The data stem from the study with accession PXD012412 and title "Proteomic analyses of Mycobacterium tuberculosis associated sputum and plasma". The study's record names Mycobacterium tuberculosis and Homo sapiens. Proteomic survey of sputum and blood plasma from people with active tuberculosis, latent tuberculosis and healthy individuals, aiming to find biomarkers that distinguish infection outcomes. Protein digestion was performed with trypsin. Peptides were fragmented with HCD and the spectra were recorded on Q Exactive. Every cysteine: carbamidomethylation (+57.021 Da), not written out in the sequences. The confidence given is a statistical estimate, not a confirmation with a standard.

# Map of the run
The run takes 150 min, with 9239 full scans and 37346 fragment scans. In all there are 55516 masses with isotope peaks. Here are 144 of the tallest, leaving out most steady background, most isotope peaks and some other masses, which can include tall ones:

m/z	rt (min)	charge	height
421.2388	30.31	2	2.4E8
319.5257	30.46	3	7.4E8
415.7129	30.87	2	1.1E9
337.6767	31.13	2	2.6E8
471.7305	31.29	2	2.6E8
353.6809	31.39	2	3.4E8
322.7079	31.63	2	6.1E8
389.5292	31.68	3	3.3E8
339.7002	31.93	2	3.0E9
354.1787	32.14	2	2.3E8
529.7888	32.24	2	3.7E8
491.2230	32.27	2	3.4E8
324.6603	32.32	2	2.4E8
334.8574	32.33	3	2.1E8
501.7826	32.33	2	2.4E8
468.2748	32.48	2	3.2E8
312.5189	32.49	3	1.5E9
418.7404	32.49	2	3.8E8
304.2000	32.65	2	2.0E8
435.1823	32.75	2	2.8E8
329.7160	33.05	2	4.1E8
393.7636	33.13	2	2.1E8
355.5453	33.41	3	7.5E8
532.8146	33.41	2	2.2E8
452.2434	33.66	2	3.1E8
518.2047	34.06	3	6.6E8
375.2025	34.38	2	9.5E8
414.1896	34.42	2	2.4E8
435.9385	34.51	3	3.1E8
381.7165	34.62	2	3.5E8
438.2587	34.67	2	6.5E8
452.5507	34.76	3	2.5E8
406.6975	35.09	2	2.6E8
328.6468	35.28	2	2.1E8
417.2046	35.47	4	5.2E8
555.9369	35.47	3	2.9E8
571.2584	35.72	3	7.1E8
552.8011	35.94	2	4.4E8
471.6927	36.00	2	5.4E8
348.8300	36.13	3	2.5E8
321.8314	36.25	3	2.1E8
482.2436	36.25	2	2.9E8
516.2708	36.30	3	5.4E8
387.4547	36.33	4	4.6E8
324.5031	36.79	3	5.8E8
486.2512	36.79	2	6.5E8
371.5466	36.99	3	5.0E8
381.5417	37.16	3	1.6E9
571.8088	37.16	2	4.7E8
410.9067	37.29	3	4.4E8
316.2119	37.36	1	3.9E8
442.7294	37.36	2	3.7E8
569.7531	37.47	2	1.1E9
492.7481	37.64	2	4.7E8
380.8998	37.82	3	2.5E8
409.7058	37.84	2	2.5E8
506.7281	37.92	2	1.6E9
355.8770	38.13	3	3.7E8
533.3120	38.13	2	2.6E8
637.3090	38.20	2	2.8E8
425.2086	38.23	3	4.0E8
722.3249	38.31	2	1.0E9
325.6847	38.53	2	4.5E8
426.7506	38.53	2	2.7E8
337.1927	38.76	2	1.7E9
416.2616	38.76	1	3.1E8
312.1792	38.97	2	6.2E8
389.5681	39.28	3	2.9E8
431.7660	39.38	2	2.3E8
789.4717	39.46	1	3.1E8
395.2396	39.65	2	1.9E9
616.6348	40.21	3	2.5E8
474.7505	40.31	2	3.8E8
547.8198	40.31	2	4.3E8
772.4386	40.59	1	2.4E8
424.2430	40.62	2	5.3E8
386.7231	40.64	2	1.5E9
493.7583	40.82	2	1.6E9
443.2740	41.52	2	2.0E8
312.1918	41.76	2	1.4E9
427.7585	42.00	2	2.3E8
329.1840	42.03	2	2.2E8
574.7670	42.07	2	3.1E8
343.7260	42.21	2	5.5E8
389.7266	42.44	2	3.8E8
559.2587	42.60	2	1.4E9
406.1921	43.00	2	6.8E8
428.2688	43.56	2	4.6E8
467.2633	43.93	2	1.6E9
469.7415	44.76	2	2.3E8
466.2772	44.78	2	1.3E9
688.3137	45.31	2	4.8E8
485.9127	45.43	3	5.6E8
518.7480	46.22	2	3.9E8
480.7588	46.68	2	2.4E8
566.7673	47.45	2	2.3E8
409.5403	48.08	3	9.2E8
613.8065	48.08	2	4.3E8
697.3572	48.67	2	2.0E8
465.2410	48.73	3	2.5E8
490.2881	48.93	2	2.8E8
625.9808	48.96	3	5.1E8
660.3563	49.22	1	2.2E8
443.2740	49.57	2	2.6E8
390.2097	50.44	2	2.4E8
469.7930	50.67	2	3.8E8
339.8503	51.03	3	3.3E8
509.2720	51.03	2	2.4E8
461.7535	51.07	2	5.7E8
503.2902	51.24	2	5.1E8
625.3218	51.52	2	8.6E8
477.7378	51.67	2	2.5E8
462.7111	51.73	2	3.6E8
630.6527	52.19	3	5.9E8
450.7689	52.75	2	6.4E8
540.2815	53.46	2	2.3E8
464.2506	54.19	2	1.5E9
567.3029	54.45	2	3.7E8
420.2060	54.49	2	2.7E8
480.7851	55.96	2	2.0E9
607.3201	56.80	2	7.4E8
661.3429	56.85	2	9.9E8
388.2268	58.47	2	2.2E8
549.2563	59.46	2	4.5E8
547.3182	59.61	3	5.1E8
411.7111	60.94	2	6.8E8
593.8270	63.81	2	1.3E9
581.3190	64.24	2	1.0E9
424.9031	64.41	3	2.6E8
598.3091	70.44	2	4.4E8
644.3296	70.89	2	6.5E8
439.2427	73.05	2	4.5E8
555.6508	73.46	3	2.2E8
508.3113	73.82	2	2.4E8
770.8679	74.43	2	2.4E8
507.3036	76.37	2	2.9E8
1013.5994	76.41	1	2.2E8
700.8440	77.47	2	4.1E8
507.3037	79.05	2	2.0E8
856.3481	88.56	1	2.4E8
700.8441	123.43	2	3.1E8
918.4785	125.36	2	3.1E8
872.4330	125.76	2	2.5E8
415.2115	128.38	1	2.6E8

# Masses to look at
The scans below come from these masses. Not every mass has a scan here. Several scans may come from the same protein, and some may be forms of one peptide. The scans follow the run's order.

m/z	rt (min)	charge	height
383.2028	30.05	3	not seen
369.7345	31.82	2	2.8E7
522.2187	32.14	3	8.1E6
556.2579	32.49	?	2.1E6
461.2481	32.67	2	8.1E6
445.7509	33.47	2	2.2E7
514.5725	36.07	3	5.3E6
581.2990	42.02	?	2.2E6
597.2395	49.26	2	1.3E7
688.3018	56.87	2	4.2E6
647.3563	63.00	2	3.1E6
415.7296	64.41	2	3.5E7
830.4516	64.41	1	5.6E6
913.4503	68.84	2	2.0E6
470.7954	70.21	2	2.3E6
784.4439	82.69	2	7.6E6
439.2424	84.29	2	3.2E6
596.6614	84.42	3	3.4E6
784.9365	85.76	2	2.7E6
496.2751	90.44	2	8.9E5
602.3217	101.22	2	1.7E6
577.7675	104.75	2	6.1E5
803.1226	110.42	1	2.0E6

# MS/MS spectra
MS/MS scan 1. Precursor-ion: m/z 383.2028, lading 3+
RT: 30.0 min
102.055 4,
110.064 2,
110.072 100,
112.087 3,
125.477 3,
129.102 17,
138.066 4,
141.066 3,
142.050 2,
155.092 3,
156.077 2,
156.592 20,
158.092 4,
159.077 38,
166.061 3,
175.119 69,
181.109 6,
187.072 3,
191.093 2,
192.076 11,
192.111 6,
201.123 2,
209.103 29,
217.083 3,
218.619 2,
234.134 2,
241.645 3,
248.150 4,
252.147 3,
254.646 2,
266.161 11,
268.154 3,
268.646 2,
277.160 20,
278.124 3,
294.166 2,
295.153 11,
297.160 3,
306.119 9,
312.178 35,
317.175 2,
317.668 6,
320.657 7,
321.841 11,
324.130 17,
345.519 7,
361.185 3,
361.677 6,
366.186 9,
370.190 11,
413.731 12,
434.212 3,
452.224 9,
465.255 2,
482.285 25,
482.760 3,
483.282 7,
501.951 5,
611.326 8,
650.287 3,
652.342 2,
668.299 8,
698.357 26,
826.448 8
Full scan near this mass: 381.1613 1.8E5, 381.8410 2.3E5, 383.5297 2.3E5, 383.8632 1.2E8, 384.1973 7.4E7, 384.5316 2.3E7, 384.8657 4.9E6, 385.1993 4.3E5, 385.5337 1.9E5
Fragment annotation:
- y1, 175.119
- y2, 312.178
- y2++, 156.592
- y4, 482.285
- y4++, 241.645
- y5++, 277.160
- b2, 294.166
- y1-NH3, 158.092
- y2-NH3, 295.153
- y4-NH3, 465.255
- y5-NH3++, 268.646
- int. HA-CO, 181.109
- int. HA, 209.103
- imm. H, 110.072
- imm. R-NH3, 112.087
Match: HRYHAAVHR as its M+1 isotope (confidence 80%) or none of these (confidence 20%)
From: Uncharacterized protein (ERS027659_00235, A0A654ZLE4, Mycobacterium tuberculosis), if the peptide is right

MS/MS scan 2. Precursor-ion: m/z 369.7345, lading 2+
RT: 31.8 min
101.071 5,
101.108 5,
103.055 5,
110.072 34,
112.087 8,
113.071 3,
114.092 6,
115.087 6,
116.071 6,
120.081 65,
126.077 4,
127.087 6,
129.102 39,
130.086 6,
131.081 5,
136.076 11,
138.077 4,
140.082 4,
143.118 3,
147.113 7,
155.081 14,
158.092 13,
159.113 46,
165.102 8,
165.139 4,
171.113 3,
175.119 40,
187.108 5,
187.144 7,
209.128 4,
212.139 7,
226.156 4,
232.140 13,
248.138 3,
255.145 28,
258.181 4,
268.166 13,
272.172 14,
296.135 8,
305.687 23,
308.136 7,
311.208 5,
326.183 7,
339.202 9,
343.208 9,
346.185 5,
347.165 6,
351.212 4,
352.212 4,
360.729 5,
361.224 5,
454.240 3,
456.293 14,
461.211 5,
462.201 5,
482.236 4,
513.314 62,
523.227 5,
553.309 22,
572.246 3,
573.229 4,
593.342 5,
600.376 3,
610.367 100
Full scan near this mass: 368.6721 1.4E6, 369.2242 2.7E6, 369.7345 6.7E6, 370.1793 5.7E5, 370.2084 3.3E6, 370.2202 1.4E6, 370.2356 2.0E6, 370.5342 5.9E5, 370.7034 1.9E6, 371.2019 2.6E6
Fragment annotation:
- y1, 175.119
- y2, 272.172
- y3, 343.208
- y4, 456.293
- y5, 513.314
- y6, 610.367
- y6++, 305.687
- b2, 226.156
- y1-NH3, 158.092
- y2-NH3, 255.145
- y3-NH3, 326.183
- y6-NH3, 593.342
- b2-NH3, 209.128
- a1, 101.108
- precursor-H2O++, 360.729
- precursor-NH3++, 361.224
- int. PG-CO, 127.087
- int. GL-CO, 143.118
- int. PG, 155.081
- int. GL, 171.113
- int. PGL, 268.166
- int. PGLA, 339.202
- imm. R-NH3, 112.087
Match: KPGLAPR (confidence 99%)
From: Immunoglobulin kappa variable 3D-20 (IGKV3D-20, A0A0C4DH25)

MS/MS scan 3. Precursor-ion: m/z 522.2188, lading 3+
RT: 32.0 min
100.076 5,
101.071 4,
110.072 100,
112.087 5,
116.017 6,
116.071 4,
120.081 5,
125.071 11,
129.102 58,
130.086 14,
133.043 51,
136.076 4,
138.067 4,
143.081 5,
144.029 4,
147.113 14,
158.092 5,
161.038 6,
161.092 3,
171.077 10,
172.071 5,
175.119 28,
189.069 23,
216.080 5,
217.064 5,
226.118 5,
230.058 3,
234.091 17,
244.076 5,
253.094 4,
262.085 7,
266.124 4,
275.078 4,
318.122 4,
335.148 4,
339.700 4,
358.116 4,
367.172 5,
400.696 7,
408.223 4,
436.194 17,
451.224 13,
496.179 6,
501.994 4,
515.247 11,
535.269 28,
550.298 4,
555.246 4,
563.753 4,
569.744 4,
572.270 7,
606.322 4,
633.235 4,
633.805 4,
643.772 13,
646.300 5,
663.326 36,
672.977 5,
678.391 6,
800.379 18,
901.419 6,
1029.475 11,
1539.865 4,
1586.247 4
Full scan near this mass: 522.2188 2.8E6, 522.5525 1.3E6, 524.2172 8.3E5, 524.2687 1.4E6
Fragment annotation:
- y1, 175.119
- y2, 335.148
- y3, 436.194
- y4, 535.269
- y5, 663.326
- y6, 800.379
- y6++, 400.696
- y7, 901.419
- y7++, 451.224
- y9, 1029.475
- y9++, 515.247
- y10++, 572.270
- b2, 262.085
- y1-NH3, 158.092
- y2-NH3, 318.122
- y5-NH3, 646.300
- y10-NH3++, 563.753
- y11-NH3++, 643.772
- b2-H2O, 244.076
- a1, 133.043
- a2, 234.091
- int. NG, 172.071
- int. HQ, 266.124
- int. CN, 275.078
- int. THQ, 367.172
- imm. Q, 101.071
- imm. H, 110.072
- imm. R-NH3, 112.087
Match: CTCNGATHQVTCR (confidence 99%)
From: IgGFc-binding protein (FCGBP, Q9Y6R7)

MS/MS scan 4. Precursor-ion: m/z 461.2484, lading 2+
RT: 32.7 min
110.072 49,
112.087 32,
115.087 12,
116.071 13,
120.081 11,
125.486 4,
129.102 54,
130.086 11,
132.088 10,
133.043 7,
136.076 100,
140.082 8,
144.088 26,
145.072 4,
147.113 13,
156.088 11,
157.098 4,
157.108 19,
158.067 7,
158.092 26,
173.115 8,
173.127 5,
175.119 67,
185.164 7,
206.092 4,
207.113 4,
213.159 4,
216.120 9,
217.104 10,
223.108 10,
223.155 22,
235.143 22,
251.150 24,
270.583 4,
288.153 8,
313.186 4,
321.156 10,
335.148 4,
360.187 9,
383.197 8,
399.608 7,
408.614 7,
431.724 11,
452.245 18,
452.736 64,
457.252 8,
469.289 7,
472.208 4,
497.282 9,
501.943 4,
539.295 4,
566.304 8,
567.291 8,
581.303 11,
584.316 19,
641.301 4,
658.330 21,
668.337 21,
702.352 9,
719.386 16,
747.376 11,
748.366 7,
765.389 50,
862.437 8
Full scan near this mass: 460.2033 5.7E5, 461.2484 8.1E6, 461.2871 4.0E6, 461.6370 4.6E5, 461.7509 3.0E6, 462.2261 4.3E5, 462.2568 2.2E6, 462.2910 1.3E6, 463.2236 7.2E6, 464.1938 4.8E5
Fragment annotation:
- y1, 175.119
- y4, 581.303
- y5, 668.337
- y6, 765.389
- y6++, 383.197
- b5, 584.316
- b6, 747.376
- y1-H2O, 157.108
- y1-NH3, 158.092
- y2-NH3, 321.156
- y6-NH3, 748.366
- b5-H2O, 566.304
- b5-NH3, 567.291
- a6, 719.386
- precursor-H2O++, 452.245
- precursor-NH3++, 452.736
- imm. R-NH3, 112.087
- imm. Y, 136.076
Match: RPSDKYR (confidence 90%) or RPSKDYR (confidence 5%)
Two adjacent residues could be the other way round.
From: MAGUK p55 subfamily member 4 (MPP4, Q96JB8)

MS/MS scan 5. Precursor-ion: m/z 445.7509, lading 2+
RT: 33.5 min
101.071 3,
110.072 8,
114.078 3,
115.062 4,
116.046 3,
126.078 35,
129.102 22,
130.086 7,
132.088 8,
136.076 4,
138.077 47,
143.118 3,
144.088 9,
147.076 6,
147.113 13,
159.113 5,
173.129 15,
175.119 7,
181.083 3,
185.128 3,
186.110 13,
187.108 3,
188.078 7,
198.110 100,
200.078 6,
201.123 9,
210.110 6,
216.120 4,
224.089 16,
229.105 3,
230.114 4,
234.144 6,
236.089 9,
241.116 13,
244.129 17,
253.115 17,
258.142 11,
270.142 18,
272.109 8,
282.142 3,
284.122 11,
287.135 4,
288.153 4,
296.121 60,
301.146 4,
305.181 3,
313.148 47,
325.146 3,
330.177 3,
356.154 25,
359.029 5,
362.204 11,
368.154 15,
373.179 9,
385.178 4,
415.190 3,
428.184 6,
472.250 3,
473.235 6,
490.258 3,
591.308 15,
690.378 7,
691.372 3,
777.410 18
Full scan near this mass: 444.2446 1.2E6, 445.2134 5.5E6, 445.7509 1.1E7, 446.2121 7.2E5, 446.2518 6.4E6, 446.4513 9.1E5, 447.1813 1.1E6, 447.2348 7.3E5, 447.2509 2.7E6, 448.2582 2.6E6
Fragment annotation:
- y1, 147.113
- y2, 234.144
- y3, 305.181
- y4, 362.204
- y5, 490.258
- y6, 591.308
- y7, 690.378
- y8, 777.410
- b2, 201.123
- y1-H2O, 129.102
- y1-NH3, 130.086
- y3-NH3, 288.153
- y5-H2O, 472.250
- y5-NH3, 473.235
- a2, 173.129
- imm. Q, 101.071
Match: ISVTQGASK (confidence 99%)
From: IgGFc-binding protein (FCGBP, Q9Y6R7)

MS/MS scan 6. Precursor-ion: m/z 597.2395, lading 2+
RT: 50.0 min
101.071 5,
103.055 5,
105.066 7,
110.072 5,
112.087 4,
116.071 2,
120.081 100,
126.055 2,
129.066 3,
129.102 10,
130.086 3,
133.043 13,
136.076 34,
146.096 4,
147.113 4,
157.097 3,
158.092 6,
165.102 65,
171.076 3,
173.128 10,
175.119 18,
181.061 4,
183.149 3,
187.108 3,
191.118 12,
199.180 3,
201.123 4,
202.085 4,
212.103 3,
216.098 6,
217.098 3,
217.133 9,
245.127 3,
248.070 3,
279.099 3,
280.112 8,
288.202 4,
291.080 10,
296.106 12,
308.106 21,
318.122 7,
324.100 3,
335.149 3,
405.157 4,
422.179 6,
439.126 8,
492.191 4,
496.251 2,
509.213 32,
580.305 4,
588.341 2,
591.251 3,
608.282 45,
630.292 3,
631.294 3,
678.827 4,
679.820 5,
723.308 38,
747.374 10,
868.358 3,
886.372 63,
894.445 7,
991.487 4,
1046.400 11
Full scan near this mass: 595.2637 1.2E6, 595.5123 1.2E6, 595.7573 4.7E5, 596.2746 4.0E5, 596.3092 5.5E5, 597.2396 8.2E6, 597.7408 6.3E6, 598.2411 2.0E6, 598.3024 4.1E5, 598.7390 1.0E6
Fragment annotation:
- y1, 175.119
- y2, 335.149
- y3, 422.179
- y4, 509.213
- y5, 608.282
- y6, 723.308
- y7, 886.372
- y8, 1046.400
- b2, 308.106
- y1-NH3, 158.092
- y2-NH3, 318.122
- y3-NH3, 405.157
- y4-NH3, 492.191
- y5-NH3, 591.251
- y7-H2O, 868.358
- a2, 280.112
- int. VS, 187.108
- int. SC, 248.070
- int. YD, 279.099
- int. CY-CO, 296.106
- int. CY, 324.100
- int. CYD, 439.126
- imm. R-NH3, 112.087
- imm. F, 120.081
- imm. C(cam), 133.043
- imm. Y, 136.076
Match: FCYDVSSCR (confidence 99%)
From: Protein LEG1 homolog (LEG1, Q6P5S2)

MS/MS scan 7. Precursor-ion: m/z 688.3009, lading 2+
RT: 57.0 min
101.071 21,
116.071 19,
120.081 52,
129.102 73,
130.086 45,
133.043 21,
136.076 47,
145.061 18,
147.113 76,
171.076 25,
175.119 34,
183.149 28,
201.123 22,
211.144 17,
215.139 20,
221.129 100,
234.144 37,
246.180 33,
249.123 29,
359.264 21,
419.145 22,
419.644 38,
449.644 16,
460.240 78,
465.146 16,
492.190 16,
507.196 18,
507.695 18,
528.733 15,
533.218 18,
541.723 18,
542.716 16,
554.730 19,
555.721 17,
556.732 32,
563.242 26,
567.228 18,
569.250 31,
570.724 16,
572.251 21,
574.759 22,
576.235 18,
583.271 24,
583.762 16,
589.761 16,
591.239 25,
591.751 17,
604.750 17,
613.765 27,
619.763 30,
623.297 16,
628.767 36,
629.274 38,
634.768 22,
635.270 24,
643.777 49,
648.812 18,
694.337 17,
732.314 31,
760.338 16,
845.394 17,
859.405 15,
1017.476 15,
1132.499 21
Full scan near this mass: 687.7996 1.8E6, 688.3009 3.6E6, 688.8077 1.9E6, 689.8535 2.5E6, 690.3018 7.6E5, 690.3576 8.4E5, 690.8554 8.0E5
Fragment annotation: nothing assigned
Match: no confident match

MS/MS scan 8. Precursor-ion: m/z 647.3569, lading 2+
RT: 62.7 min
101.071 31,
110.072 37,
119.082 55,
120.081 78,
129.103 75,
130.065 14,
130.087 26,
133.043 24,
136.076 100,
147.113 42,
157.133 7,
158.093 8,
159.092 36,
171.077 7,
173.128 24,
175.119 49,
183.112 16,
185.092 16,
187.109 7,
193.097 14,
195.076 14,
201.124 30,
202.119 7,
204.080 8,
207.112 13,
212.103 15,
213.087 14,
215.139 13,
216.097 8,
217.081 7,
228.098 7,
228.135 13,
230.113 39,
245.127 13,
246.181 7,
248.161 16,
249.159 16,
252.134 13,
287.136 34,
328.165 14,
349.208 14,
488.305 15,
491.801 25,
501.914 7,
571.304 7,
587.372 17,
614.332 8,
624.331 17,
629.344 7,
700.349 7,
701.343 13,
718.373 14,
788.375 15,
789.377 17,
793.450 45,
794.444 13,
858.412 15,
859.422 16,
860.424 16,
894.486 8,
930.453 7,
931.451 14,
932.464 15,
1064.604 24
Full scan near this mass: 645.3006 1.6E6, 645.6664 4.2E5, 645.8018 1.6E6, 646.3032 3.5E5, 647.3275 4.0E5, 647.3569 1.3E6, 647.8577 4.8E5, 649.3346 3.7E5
Fragment annotation:
- y1, 147.113
- y2, 248.161
- y3, 349.208
- y7, 793.450
- y8, 894.486
- y10, 1064.604
- b2, 230.113
- b3, 287.136
- y1-H2O, 129.103
- y1-NH3, 130.087
- b2-H2O, 212.103
- b2-NH3, 213.087
- a2, 202.119
- imm. Q, 101.071
- imm. F, 120.081
Match: TQGLTPFTVTTK (confidence 99%)
From: IgGFc-binding protein (FCGBP, Q9Y6R7)

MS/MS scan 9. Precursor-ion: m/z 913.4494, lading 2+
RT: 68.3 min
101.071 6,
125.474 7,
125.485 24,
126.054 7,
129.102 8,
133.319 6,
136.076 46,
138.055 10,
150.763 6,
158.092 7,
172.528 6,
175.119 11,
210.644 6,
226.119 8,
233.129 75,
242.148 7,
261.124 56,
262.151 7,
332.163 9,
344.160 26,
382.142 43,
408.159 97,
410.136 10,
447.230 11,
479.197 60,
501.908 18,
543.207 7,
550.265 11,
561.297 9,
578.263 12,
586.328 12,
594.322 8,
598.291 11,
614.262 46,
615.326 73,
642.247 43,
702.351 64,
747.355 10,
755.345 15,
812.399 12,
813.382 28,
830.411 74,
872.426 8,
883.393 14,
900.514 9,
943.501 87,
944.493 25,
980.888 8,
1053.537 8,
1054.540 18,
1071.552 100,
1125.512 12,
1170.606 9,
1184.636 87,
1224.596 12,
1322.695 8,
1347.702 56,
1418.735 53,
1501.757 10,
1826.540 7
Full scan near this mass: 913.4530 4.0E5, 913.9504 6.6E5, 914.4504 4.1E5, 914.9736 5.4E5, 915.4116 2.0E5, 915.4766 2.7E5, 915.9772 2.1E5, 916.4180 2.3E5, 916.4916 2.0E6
Fragment annotation:
- y1, 175.119
- y2, 262.151
- y4, 447.230
- y6, 615.326
- y7, 702.351
- y8, 830.411
- y9, 943.501
- y10, 1071.552
- y11, 1184.636
- y12, 1347.702
- y13, 1418.735
- b2, 261.124
- b3, 408.159
- b4, 479.197
- b6, 755.345
- b7, 883.393
- y1-NH3, 158.092
- y6-NH3, 598.291
- y8-H2O, 812.399
- y8-NH3, 813.382
- y10-H2O, 1053.537
- y10-NH3, 1054.540
- b3-CH4SO, 344.160
- b5-CH4SO, 578.263
- a2, 233.129
- int. PAG, 226.119
- int. LQ, 242.148
- int. YM[Oxidation]A, 382.142
- imm. Q, 101.071
- imm. Y, 136.076
Match: PYM[Oxidation]AYLQIQSPAGQSR (confidence 99%)
From: Cathepsin G (CTSG, P08311)

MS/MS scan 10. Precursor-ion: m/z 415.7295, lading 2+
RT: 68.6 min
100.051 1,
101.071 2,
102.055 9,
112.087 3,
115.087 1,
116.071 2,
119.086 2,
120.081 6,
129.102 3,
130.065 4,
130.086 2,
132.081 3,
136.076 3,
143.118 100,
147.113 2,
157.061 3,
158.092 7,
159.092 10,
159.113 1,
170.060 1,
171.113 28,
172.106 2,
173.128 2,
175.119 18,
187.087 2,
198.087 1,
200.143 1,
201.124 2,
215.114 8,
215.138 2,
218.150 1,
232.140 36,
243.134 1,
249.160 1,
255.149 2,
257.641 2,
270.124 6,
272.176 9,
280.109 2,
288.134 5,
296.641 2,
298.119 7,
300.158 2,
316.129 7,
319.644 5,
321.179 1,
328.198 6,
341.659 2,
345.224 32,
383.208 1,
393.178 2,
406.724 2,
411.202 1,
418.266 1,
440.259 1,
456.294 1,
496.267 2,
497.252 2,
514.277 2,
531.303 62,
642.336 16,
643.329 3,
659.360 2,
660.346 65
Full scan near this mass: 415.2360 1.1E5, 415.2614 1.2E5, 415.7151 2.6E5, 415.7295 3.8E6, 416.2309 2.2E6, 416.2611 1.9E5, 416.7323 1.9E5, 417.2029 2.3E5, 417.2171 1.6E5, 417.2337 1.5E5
Fragment annotation:
- y1, 175.119
- y2, 232.140
- y3, 345.224
- y4, 531.303
- y5, 660.346
- b2, 171.113
- b3, 300.158
- y1-NH3, 158.092
- y2-NH3, 215.114
- y3-NH3, 328.198
- y4-NH3, 514.277
- y4-NH3++, 257.641
- y5-H2O, 642.336
- a2, 143.118
- precursor-H2O++, 406.724
- int. LE-CO, 215.138
- int. LE, 243.134
- int. EW-CO, 288.134
- int. EW-H2O, 298.119
- int. EW, 316.129
- imm. E, 102.055
- imm. R-NH3, 112.087
- imm. W, 159.092
Match: GLEWIGR (confidence 95%)
From: Immunoglobulin heavy variable 6-1 (IGHV6-1, A0A0B4J1U7) (or a close relative)

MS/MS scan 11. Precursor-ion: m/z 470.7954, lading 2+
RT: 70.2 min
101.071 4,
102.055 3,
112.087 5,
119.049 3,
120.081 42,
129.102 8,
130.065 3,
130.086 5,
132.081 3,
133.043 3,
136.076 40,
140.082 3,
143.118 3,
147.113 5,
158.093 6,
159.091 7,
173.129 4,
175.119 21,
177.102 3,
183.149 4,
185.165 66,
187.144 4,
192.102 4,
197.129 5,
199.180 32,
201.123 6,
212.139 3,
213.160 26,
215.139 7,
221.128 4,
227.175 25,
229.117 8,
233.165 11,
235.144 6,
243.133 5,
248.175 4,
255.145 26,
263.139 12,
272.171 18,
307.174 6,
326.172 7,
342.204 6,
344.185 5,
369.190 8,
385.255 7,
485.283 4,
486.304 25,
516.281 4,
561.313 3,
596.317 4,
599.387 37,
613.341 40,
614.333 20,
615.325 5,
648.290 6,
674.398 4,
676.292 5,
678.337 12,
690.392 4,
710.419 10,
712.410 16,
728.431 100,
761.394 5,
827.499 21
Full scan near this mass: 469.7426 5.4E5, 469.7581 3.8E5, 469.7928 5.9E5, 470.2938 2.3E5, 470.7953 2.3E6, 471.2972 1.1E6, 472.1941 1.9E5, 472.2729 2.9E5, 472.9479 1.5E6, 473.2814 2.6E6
Fragment annotation:
- y1, 175.119
- y2, 272.171
- y3, 385.255
- y4, 486.304
- y5, 599.387
- y6, 728.431
- y7, 827.499
- b2, 213.160
- b3, 342.204
- y1-NH3, 158.093
- y2-NH3, 255.145
- y4-NH3++, 235.144
- y6-H2O, 710.419
- a2, 185.165
- int. LT-CO, 187.144
- int. LT-H2O, 197.129
- int. VE-CO, 201.123
- int. LT, 215.139
- int. VE, 229.117
- int. EL, 243.133
- imm. E, 102.055
- imm. R-NH3, 112.087
Match: IVELTLPR (confidence 99%)
From: BPI fold-containing family B member 4 (BPIFB4, P59827)

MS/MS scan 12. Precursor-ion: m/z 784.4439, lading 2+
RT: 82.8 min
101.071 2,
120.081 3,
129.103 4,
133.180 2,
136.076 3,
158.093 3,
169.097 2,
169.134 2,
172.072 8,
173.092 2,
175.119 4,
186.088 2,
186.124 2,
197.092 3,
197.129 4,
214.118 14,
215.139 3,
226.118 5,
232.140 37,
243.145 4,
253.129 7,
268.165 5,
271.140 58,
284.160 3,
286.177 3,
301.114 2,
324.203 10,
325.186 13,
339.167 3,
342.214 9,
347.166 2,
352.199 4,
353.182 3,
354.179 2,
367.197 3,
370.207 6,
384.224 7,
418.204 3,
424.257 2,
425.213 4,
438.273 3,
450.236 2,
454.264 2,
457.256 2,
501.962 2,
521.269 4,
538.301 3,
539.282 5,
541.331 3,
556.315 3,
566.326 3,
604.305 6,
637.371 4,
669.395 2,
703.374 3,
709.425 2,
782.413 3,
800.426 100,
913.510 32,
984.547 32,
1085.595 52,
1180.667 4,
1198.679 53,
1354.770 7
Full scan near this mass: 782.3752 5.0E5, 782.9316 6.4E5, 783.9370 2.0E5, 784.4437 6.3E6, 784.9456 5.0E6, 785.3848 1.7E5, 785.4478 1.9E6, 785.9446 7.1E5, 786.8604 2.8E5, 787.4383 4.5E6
Fragment annotation:
- y1, 175.119
- y2, 232.140
- y3, 347.166
- y4, 418.204
- y6, 604.305
- y7, 703.374
- y8, 800.426
- y9, 913.510
- y9++, 457.256
- y10, 984.547
- y11, 1085.595
- y12, 1198.679
- y14, 1354.770
- b2, 214.118
- b3, 271.140
- b4, 370.207
- y1-NH3, 158.093
- y8-H2O, 782.413
- y12-H2O, 1180.667
- b2-NH3, 197.092
- b3-H2O, 253.129
- b4-H2O, 352.199
- b4-NH3, 353.182
- b6-H2O, 566.326
- b7-H2O, 637.371
- a2, 186.124
- a3, 243.145
- a4, 342.214
- int. PV-CO, 169.134
- int. NG, 172.072
- int. TA, 173.092
- int. PV, 197.129
- int. LT, 215.139
- int. LTA-H2O, 268.165
- int. PVS, 284.160
- int. LTA, 286.177
- int. NGVL, 384.224
- int. PVSVA, 454.264
Match: VNGVLTALPVSVADGR (confidence 99%)
From: IgGFc-binding protein (FCGBP, Q9Y6R7)

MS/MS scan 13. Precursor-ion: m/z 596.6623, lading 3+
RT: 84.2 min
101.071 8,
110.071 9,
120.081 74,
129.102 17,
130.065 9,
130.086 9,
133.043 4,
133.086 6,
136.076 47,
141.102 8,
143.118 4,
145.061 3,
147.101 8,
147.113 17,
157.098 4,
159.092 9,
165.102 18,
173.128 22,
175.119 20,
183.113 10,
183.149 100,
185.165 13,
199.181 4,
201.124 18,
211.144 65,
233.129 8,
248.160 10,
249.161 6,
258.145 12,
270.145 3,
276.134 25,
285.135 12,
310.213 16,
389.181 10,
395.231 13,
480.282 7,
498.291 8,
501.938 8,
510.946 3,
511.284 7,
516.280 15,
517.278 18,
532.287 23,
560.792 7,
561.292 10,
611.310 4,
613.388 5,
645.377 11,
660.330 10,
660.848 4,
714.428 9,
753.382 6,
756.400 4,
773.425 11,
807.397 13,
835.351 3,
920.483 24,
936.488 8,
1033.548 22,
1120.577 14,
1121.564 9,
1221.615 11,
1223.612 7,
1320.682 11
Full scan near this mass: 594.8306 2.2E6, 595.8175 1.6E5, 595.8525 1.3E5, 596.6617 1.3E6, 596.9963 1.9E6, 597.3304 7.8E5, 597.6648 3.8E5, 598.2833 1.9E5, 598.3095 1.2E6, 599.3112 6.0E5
Fragment annotation:
- y1, 147.113
- y2, 248.160
- y3, 395.231
- y4, 532.287
- y5, 645.377
- y6, 773.425
- y7, 936.488
- y8, 1033.548
- y8++, 517.278
- y9, 1120.577
- y9++, 560.792
- y10, 1221.615
- y10++, 611.310
- y11, 1320.682
- y11++, 660.848
- y13+++, 510.946
- b2, 145.061
- b3, 258.145
- y1-H2O, 129.102
- y1-NH3, 130.086
- y6-NH3, 756.400
- int. PIV, 310.213
- int. PYQ, 389.181
- int. PIVTS, 498.291
- imm. Q, 101.071
- imm. H, 110.071
- imm. F, 120.081
- imm. Y, 136.076
- y9++ iso1, 561.292
Match: SGIPIVTSPYQIHFTK (confidence 99%)
From: Complement C3 (C3, P01024)

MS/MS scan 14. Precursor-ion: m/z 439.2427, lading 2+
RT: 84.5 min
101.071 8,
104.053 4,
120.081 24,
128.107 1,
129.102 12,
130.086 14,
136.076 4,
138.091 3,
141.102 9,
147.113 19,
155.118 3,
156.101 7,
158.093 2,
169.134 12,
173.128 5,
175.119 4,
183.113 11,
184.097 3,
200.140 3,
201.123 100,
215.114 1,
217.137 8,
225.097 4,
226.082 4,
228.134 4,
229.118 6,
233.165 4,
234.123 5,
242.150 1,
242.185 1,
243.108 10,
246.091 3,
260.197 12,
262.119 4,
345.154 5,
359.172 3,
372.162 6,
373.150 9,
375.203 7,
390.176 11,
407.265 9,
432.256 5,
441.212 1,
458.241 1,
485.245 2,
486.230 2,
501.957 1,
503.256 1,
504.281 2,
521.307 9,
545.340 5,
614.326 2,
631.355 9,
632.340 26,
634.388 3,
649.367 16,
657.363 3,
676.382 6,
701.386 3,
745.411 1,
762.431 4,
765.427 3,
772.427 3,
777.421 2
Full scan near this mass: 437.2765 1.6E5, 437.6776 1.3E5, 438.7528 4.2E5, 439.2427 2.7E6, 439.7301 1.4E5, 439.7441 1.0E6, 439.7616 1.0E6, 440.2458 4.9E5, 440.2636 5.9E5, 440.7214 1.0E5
Fragment annotation:
- y1, 147.113
- y2, 260.197
- y3, 407.265
- y4, 521.307
- y5, 649.367
- b2, 229.118
- y1-H2O, 129.102
- y1-NH3, 130.086
- y2-H2O, 242.185
- y4-NH3, 504.281
- y5-NH3, 632.340
- a2, 201.123
- int. QN-CO, 215.114
- int. NF-CO, 234.123
- int. LQ, 242.150
- int. QN, 243.108
- int. NF, 262.119
- int. NFL, 375.203
- int. QNF, 390.176
- imm. Q, 101.071
- imm. F, 120.081
Match: DLQNFLK (confidence 85%) or none of these (confidence 15%)
From: Protein S100-A9 (S100A9, P06702)

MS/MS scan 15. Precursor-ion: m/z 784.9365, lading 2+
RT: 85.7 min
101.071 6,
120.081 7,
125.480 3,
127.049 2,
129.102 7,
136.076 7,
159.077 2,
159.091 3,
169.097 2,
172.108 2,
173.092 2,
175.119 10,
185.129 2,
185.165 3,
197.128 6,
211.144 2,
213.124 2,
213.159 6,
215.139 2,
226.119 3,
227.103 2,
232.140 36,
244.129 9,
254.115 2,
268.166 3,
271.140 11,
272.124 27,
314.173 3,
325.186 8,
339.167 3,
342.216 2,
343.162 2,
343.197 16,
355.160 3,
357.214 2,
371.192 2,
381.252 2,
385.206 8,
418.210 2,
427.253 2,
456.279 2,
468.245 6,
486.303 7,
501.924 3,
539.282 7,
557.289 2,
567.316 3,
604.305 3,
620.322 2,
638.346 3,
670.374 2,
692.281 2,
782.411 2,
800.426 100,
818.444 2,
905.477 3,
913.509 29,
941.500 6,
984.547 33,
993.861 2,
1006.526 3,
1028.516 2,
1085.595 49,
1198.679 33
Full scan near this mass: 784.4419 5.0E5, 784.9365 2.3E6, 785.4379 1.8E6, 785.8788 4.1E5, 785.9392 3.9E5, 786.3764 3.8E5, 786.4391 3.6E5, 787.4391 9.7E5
Compared with scan 12, the neutral mass is about 0.99 Da heavier. The peaks in common include that scan's y1, y2, y6, y8, y9, y10, y11 and y12. Shifted by that mass: that scan's b3 to 272.124, b4 to 371.192.
Fragment annotation:
- y1, 175.119
- y2, 232.140
- y6, 604.305
- y8, 800.426
- y9, 913.509
- y10, 984.547
- y11, 1085.595
- y12, 1198.679
- b3, 272.124
- b4, 371.192
- y8-H2O, 782.411
- b3-H2O, 254.115
- b6-H2O, 567.316
- b7-H2O, 638.346
- a3, 244.129
- a4, 343.197
- int. TA, 173.092
- int. AL, 185.129
- int. VL-CO, 185.165
- int. PV, 197.128
- int. LP, 211.144
- int. VL, 213.159
- int. LT, 215.139
- int. VADG, 343.162
- int. VSVA, 357.214
- int. ALPV, 381.252
- int. N[Deamidated]GVL, 385.206
Match: VN[Deamidated]GVLTALPVSVADGR (confidence 98%)
From: IgGFc-binding protein (FCGBP, Q9Y6R7)

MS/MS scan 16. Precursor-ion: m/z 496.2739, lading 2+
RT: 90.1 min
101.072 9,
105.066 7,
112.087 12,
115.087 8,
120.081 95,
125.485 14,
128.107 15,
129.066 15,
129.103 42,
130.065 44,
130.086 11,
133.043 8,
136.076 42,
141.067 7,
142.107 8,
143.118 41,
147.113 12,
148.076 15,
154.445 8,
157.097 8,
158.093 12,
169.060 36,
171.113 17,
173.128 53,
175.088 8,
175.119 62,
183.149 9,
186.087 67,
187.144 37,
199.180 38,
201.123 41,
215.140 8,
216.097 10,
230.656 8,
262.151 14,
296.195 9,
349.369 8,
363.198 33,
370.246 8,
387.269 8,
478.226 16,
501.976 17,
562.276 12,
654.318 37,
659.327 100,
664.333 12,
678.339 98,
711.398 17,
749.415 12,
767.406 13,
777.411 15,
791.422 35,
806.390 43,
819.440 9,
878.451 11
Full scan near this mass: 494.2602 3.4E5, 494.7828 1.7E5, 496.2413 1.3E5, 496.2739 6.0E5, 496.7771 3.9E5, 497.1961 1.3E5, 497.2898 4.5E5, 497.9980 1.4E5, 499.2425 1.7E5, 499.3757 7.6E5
Fragment annotation: nothing assigned
Match: no reliable match

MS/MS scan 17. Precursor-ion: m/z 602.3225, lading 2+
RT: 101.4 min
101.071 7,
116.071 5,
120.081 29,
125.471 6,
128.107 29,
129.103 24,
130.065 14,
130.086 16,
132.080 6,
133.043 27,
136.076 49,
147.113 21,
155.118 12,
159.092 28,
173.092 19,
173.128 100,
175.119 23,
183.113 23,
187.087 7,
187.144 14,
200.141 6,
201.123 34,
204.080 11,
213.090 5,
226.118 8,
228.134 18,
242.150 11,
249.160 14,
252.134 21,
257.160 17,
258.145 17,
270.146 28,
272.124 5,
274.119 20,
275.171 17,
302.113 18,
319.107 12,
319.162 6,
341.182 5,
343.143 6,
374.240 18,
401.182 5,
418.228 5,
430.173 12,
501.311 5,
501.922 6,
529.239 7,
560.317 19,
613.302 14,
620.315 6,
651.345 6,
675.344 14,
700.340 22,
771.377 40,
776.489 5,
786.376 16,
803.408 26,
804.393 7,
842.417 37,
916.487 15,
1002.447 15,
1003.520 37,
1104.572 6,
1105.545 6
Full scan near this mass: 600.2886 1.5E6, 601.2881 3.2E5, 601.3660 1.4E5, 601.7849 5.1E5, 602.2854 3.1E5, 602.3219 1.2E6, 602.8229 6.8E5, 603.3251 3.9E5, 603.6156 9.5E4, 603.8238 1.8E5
Fragment annotation:
- y1, 147.113
- y2, 275.171
- y3, 374.240
- y4, 560.317
- y5, 675.344
- y6, 803.408
- y7, 916.487
- y8, 1003.520
- y9, 1104.572
- b2, 201.123
- y1-H2O, 129.103
- y1-NH3, 130.086
- y2-H2O, 257.160
- y2-NH3, 258.145
- y6-NH3, 786.376
- b2-H2O, 183.113
- b3-H2O, 270.146
- a2, 173.128
- int. VQ-CO, 200.141
- int. VQ, 228.134
- int. IQ, 242.150
- int. DW-CO, 274.119
- int. DW, 302.113
- int. DWV, 401.182
- int. QDW, 430.173
- int. QDWV, 529.239
- imm. Q, 101.071
- imm. W, 159.092
Match: VTSIQDWVQK (confidence 99%)
From: Haptoglobin (HP, P00738)

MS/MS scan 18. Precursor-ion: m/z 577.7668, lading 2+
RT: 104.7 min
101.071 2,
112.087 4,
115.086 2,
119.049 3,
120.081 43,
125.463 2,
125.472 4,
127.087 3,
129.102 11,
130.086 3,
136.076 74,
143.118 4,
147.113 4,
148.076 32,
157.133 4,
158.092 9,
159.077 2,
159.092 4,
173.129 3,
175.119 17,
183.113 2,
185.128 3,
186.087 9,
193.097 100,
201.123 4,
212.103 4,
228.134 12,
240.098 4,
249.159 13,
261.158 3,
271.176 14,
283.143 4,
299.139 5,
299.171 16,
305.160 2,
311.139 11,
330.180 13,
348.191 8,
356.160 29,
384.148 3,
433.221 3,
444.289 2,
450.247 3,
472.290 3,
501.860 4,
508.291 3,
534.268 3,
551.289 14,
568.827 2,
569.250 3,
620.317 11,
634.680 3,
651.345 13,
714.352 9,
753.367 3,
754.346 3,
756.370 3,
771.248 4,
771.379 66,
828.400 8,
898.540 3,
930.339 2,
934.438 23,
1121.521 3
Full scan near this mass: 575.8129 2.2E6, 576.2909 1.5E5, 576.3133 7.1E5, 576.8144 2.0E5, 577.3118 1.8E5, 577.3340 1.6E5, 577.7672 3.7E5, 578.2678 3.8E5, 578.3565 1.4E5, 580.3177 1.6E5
Fragment annotation:
- y1, 175.119
- y4, 450.247
- y5, 551.289
- y6, 714.352
- y7, 771.379
- y8, 934.438
- b3, 384.148
- y1-NH3, 158.092
- y2-NH3, 305.160
- y4-NH3, 433.221
- y5-NH3, 534.268
- y7-H2O, 753.367
- y7-NH3, 754.346
- a2, 193.097
- a3, 356.160
- precursor-NH3++, 569.250
- int. TG, 159.077
- imm. R-NH3, 112.087
- imm. F, 120.081
- imm. Y, 136.076
Match: GYYGYTGAFR (confidence 99%)
From: Serotransferrin (TF, P02787)

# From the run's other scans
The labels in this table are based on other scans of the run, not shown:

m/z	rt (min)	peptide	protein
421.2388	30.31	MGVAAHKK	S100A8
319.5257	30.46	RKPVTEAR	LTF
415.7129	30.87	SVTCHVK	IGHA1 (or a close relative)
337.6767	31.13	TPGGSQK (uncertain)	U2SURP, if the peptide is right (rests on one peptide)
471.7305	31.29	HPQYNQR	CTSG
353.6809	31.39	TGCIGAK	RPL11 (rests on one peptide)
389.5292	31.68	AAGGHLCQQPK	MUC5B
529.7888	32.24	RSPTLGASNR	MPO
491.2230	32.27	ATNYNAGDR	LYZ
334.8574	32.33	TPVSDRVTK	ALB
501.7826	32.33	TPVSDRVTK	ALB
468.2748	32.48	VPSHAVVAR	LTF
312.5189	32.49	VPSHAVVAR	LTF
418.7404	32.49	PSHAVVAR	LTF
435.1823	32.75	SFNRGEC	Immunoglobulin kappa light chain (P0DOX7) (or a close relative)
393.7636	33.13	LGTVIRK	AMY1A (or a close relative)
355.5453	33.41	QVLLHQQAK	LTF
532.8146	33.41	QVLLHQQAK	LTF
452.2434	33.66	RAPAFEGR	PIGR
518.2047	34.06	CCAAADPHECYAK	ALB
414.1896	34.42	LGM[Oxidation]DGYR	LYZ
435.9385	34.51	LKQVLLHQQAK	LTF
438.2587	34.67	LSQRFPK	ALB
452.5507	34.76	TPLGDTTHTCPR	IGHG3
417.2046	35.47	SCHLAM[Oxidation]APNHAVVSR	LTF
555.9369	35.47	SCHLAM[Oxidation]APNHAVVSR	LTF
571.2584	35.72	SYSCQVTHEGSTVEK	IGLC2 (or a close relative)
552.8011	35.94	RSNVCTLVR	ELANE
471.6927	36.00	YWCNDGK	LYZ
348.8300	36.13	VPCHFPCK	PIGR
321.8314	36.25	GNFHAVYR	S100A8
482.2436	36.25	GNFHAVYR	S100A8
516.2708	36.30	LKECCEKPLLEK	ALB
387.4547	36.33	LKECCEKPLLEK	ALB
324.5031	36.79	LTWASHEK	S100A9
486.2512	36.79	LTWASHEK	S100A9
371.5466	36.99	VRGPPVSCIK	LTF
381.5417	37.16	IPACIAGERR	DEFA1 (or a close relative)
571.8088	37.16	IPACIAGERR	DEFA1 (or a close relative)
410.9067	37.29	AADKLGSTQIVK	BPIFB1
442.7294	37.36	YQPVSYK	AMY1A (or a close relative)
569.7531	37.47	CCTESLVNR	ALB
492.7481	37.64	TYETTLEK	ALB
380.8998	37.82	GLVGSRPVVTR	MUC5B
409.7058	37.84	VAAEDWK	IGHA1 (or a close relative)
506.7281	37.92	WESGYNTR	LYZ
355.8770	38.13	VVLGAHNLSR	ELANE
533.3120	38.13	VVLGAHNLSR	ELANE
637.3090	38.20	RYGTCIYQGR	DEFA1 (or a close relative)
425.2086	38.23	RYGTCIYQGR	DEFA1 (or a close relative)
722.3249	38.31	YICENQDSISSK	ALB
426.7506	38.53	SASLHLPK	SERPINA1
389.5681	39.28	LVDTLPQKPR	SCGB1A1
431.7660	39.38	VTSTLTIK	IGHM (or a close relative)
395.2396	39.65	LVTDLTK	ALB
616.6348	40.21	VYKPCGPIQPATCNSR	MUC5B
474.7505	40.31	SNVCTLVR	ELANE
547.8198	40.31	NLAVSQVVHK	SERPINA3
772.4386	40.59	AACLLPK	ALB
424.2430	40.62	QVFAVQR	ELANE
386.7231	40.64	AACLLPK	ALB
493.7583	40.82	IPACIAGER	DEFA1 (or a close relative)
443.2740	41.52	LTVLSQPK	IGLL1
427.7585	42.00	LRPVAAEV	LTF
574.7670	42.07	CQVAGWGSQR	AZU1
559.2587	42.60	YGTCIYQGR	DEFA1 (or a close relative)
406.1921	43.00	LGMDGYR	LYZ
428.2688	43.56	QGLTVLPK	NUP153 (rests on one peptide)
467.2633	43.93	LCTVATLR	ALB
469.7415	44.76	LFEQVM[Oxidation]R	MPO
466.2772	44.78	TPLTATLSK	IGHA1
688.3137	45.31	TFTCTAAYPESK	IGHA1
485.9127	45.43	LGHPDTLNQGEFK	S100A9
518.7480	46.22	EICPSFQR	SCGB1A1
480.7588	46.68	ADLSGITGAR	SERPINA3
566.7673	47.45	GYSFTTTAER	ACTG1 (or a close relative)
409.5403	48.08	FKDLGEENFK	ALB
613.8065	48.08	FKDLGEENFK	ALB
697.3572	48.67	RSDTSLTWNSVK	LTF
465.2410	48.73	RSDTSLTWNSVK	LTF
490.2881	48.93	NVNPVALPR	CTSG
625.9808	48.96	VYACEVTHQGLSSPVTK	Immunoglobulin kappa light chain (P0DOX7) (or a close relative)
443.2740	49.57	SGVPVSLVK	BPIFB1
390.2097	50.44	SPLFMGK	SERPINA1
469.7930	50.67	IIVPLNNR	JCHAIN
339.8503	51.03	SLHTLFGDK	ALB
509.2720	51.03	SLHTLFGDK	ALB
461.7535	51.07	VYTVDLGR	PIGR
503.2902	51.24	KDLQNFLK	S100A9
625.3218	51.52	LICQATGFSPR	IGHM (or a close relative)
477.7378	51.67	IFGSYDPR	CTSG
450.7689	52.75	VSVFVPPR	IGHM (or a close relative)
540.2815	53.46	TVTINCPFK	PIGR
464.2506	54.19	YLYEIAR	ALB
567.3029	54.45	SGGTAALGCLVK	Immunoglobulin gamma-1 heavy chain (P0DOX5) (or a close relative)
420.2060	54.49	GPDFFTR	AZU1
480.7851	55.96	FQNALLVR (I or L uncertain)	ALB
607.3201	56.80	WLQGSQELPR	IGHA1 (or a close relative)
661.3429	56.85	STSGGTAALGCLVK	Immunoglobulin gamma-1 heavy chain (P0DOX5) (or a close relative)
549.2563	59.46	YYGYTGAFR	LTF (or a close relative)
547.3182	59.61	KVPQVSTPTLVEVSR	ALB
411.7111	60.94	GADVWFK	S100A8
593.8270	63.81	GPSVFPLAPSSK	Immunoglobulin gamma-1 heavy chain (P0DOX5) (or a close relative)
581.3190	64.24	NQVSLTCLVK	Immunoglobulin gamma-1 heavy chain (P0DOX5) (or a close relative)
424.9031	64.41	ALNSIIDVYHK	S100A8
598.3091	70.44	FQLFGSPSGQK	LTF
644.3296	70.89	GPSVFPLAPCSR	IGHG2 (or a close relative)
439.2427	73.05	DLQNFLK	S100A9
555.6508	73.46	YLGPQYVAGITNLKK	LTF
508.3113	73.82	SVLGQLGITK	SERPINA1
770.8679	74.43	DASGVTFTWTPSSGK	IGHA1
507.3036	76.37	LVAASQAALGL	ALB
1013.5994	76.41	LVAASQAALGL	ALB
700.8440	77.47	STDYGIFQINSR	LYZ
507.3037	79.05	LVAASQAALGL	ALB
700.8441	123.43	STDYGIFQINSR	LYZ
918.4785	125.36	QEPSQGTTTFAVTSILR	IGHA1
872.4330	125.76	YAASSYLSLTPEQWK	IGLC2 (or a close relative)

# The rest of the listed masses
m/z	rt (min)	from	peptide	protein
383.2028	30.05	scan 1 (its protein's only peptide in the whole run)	HRYHAAVHR as its M+1 isotope (uncertain)	Uncharacterized protein (A0A654ZLE4), if the peptide is right (rests on one peptide)
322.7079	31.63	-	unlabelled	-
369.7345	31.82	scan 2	KPGLAPR	IGKV3D-20
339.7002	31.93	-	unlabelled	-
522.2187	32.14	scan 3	CTCNGATHQVTCR	FCGBP
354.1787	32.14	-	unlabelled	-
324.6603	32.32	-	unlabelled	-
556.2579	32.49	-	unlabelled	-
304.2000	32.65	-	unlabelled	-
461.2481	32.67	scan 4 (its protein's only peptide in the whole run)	RPSDKYR	MPP4 (rests on one peptide)
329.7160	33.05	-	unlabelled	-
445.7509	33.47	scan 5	ISVTQGASK	FCGBP
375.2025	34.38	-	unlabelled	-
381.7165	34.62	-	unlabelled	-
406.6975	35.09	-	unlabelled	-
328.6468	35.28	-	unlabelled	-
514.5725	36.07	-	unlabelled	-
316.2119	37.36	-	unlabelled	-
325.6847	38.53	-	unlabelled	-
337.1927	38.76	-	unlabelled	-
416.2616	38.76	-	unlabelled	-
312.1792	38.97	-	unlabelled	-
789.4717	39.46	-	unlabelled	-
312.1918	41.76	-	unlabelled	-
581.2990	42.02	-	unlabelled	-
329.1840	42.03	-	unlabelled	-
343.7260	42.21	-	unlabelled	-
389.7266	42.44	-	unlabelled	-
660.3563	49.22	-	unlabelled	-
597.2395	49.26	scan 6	FCYDVSSCR	LEG1
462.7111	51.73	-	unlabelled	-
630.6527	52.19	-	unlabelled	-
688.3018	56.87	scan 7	unlabelled	-
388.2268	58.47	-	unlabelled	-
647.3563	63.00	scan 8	TQGLTPFTVTTK	FCGBP
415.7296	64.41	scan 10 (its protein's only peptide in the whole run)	GLEWIGR	IGHV6-1 (or a close relative) (rests on one peptide)
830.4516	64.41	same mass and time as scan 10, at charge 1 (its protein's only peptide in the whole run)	GLEWIGR	IGHV6-1 (or a close relative) (rests on one peptide)
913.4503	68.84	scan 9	PYM[Oxidation]AYLQIQSPAGQSR	CTSG
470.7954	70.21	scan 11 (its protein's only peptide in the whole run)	IVELTLPR	BPIFB4 (rests on one peptide)
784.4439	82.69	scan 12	VNGVLTALPVSVADGR	FCGBP
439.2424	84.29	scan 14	DLQNFLK	S100A9
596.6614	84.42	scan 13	SGIPIVTSPYQIHFTK	C3
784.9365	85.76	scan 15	VN[Deamidated]GVLTALPVSVADGR	FCGBP
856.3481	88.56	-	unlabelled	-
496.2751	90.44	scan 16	unlabelled	-
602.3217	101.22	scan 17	VTSIQDWVQK	HP
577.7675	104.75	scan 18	GYYGYTGAFR	TF
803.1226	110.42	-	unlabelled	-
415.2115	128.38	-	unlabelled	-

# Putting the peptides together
- Scans 3, 5, 8, 12 and 15: 4 peptides of IgGFc-binding protein (FCGBP, Q9Y6R7). These scans cover residues 824-836, 1709-1720 and 1756-1780 of its 5405 residues.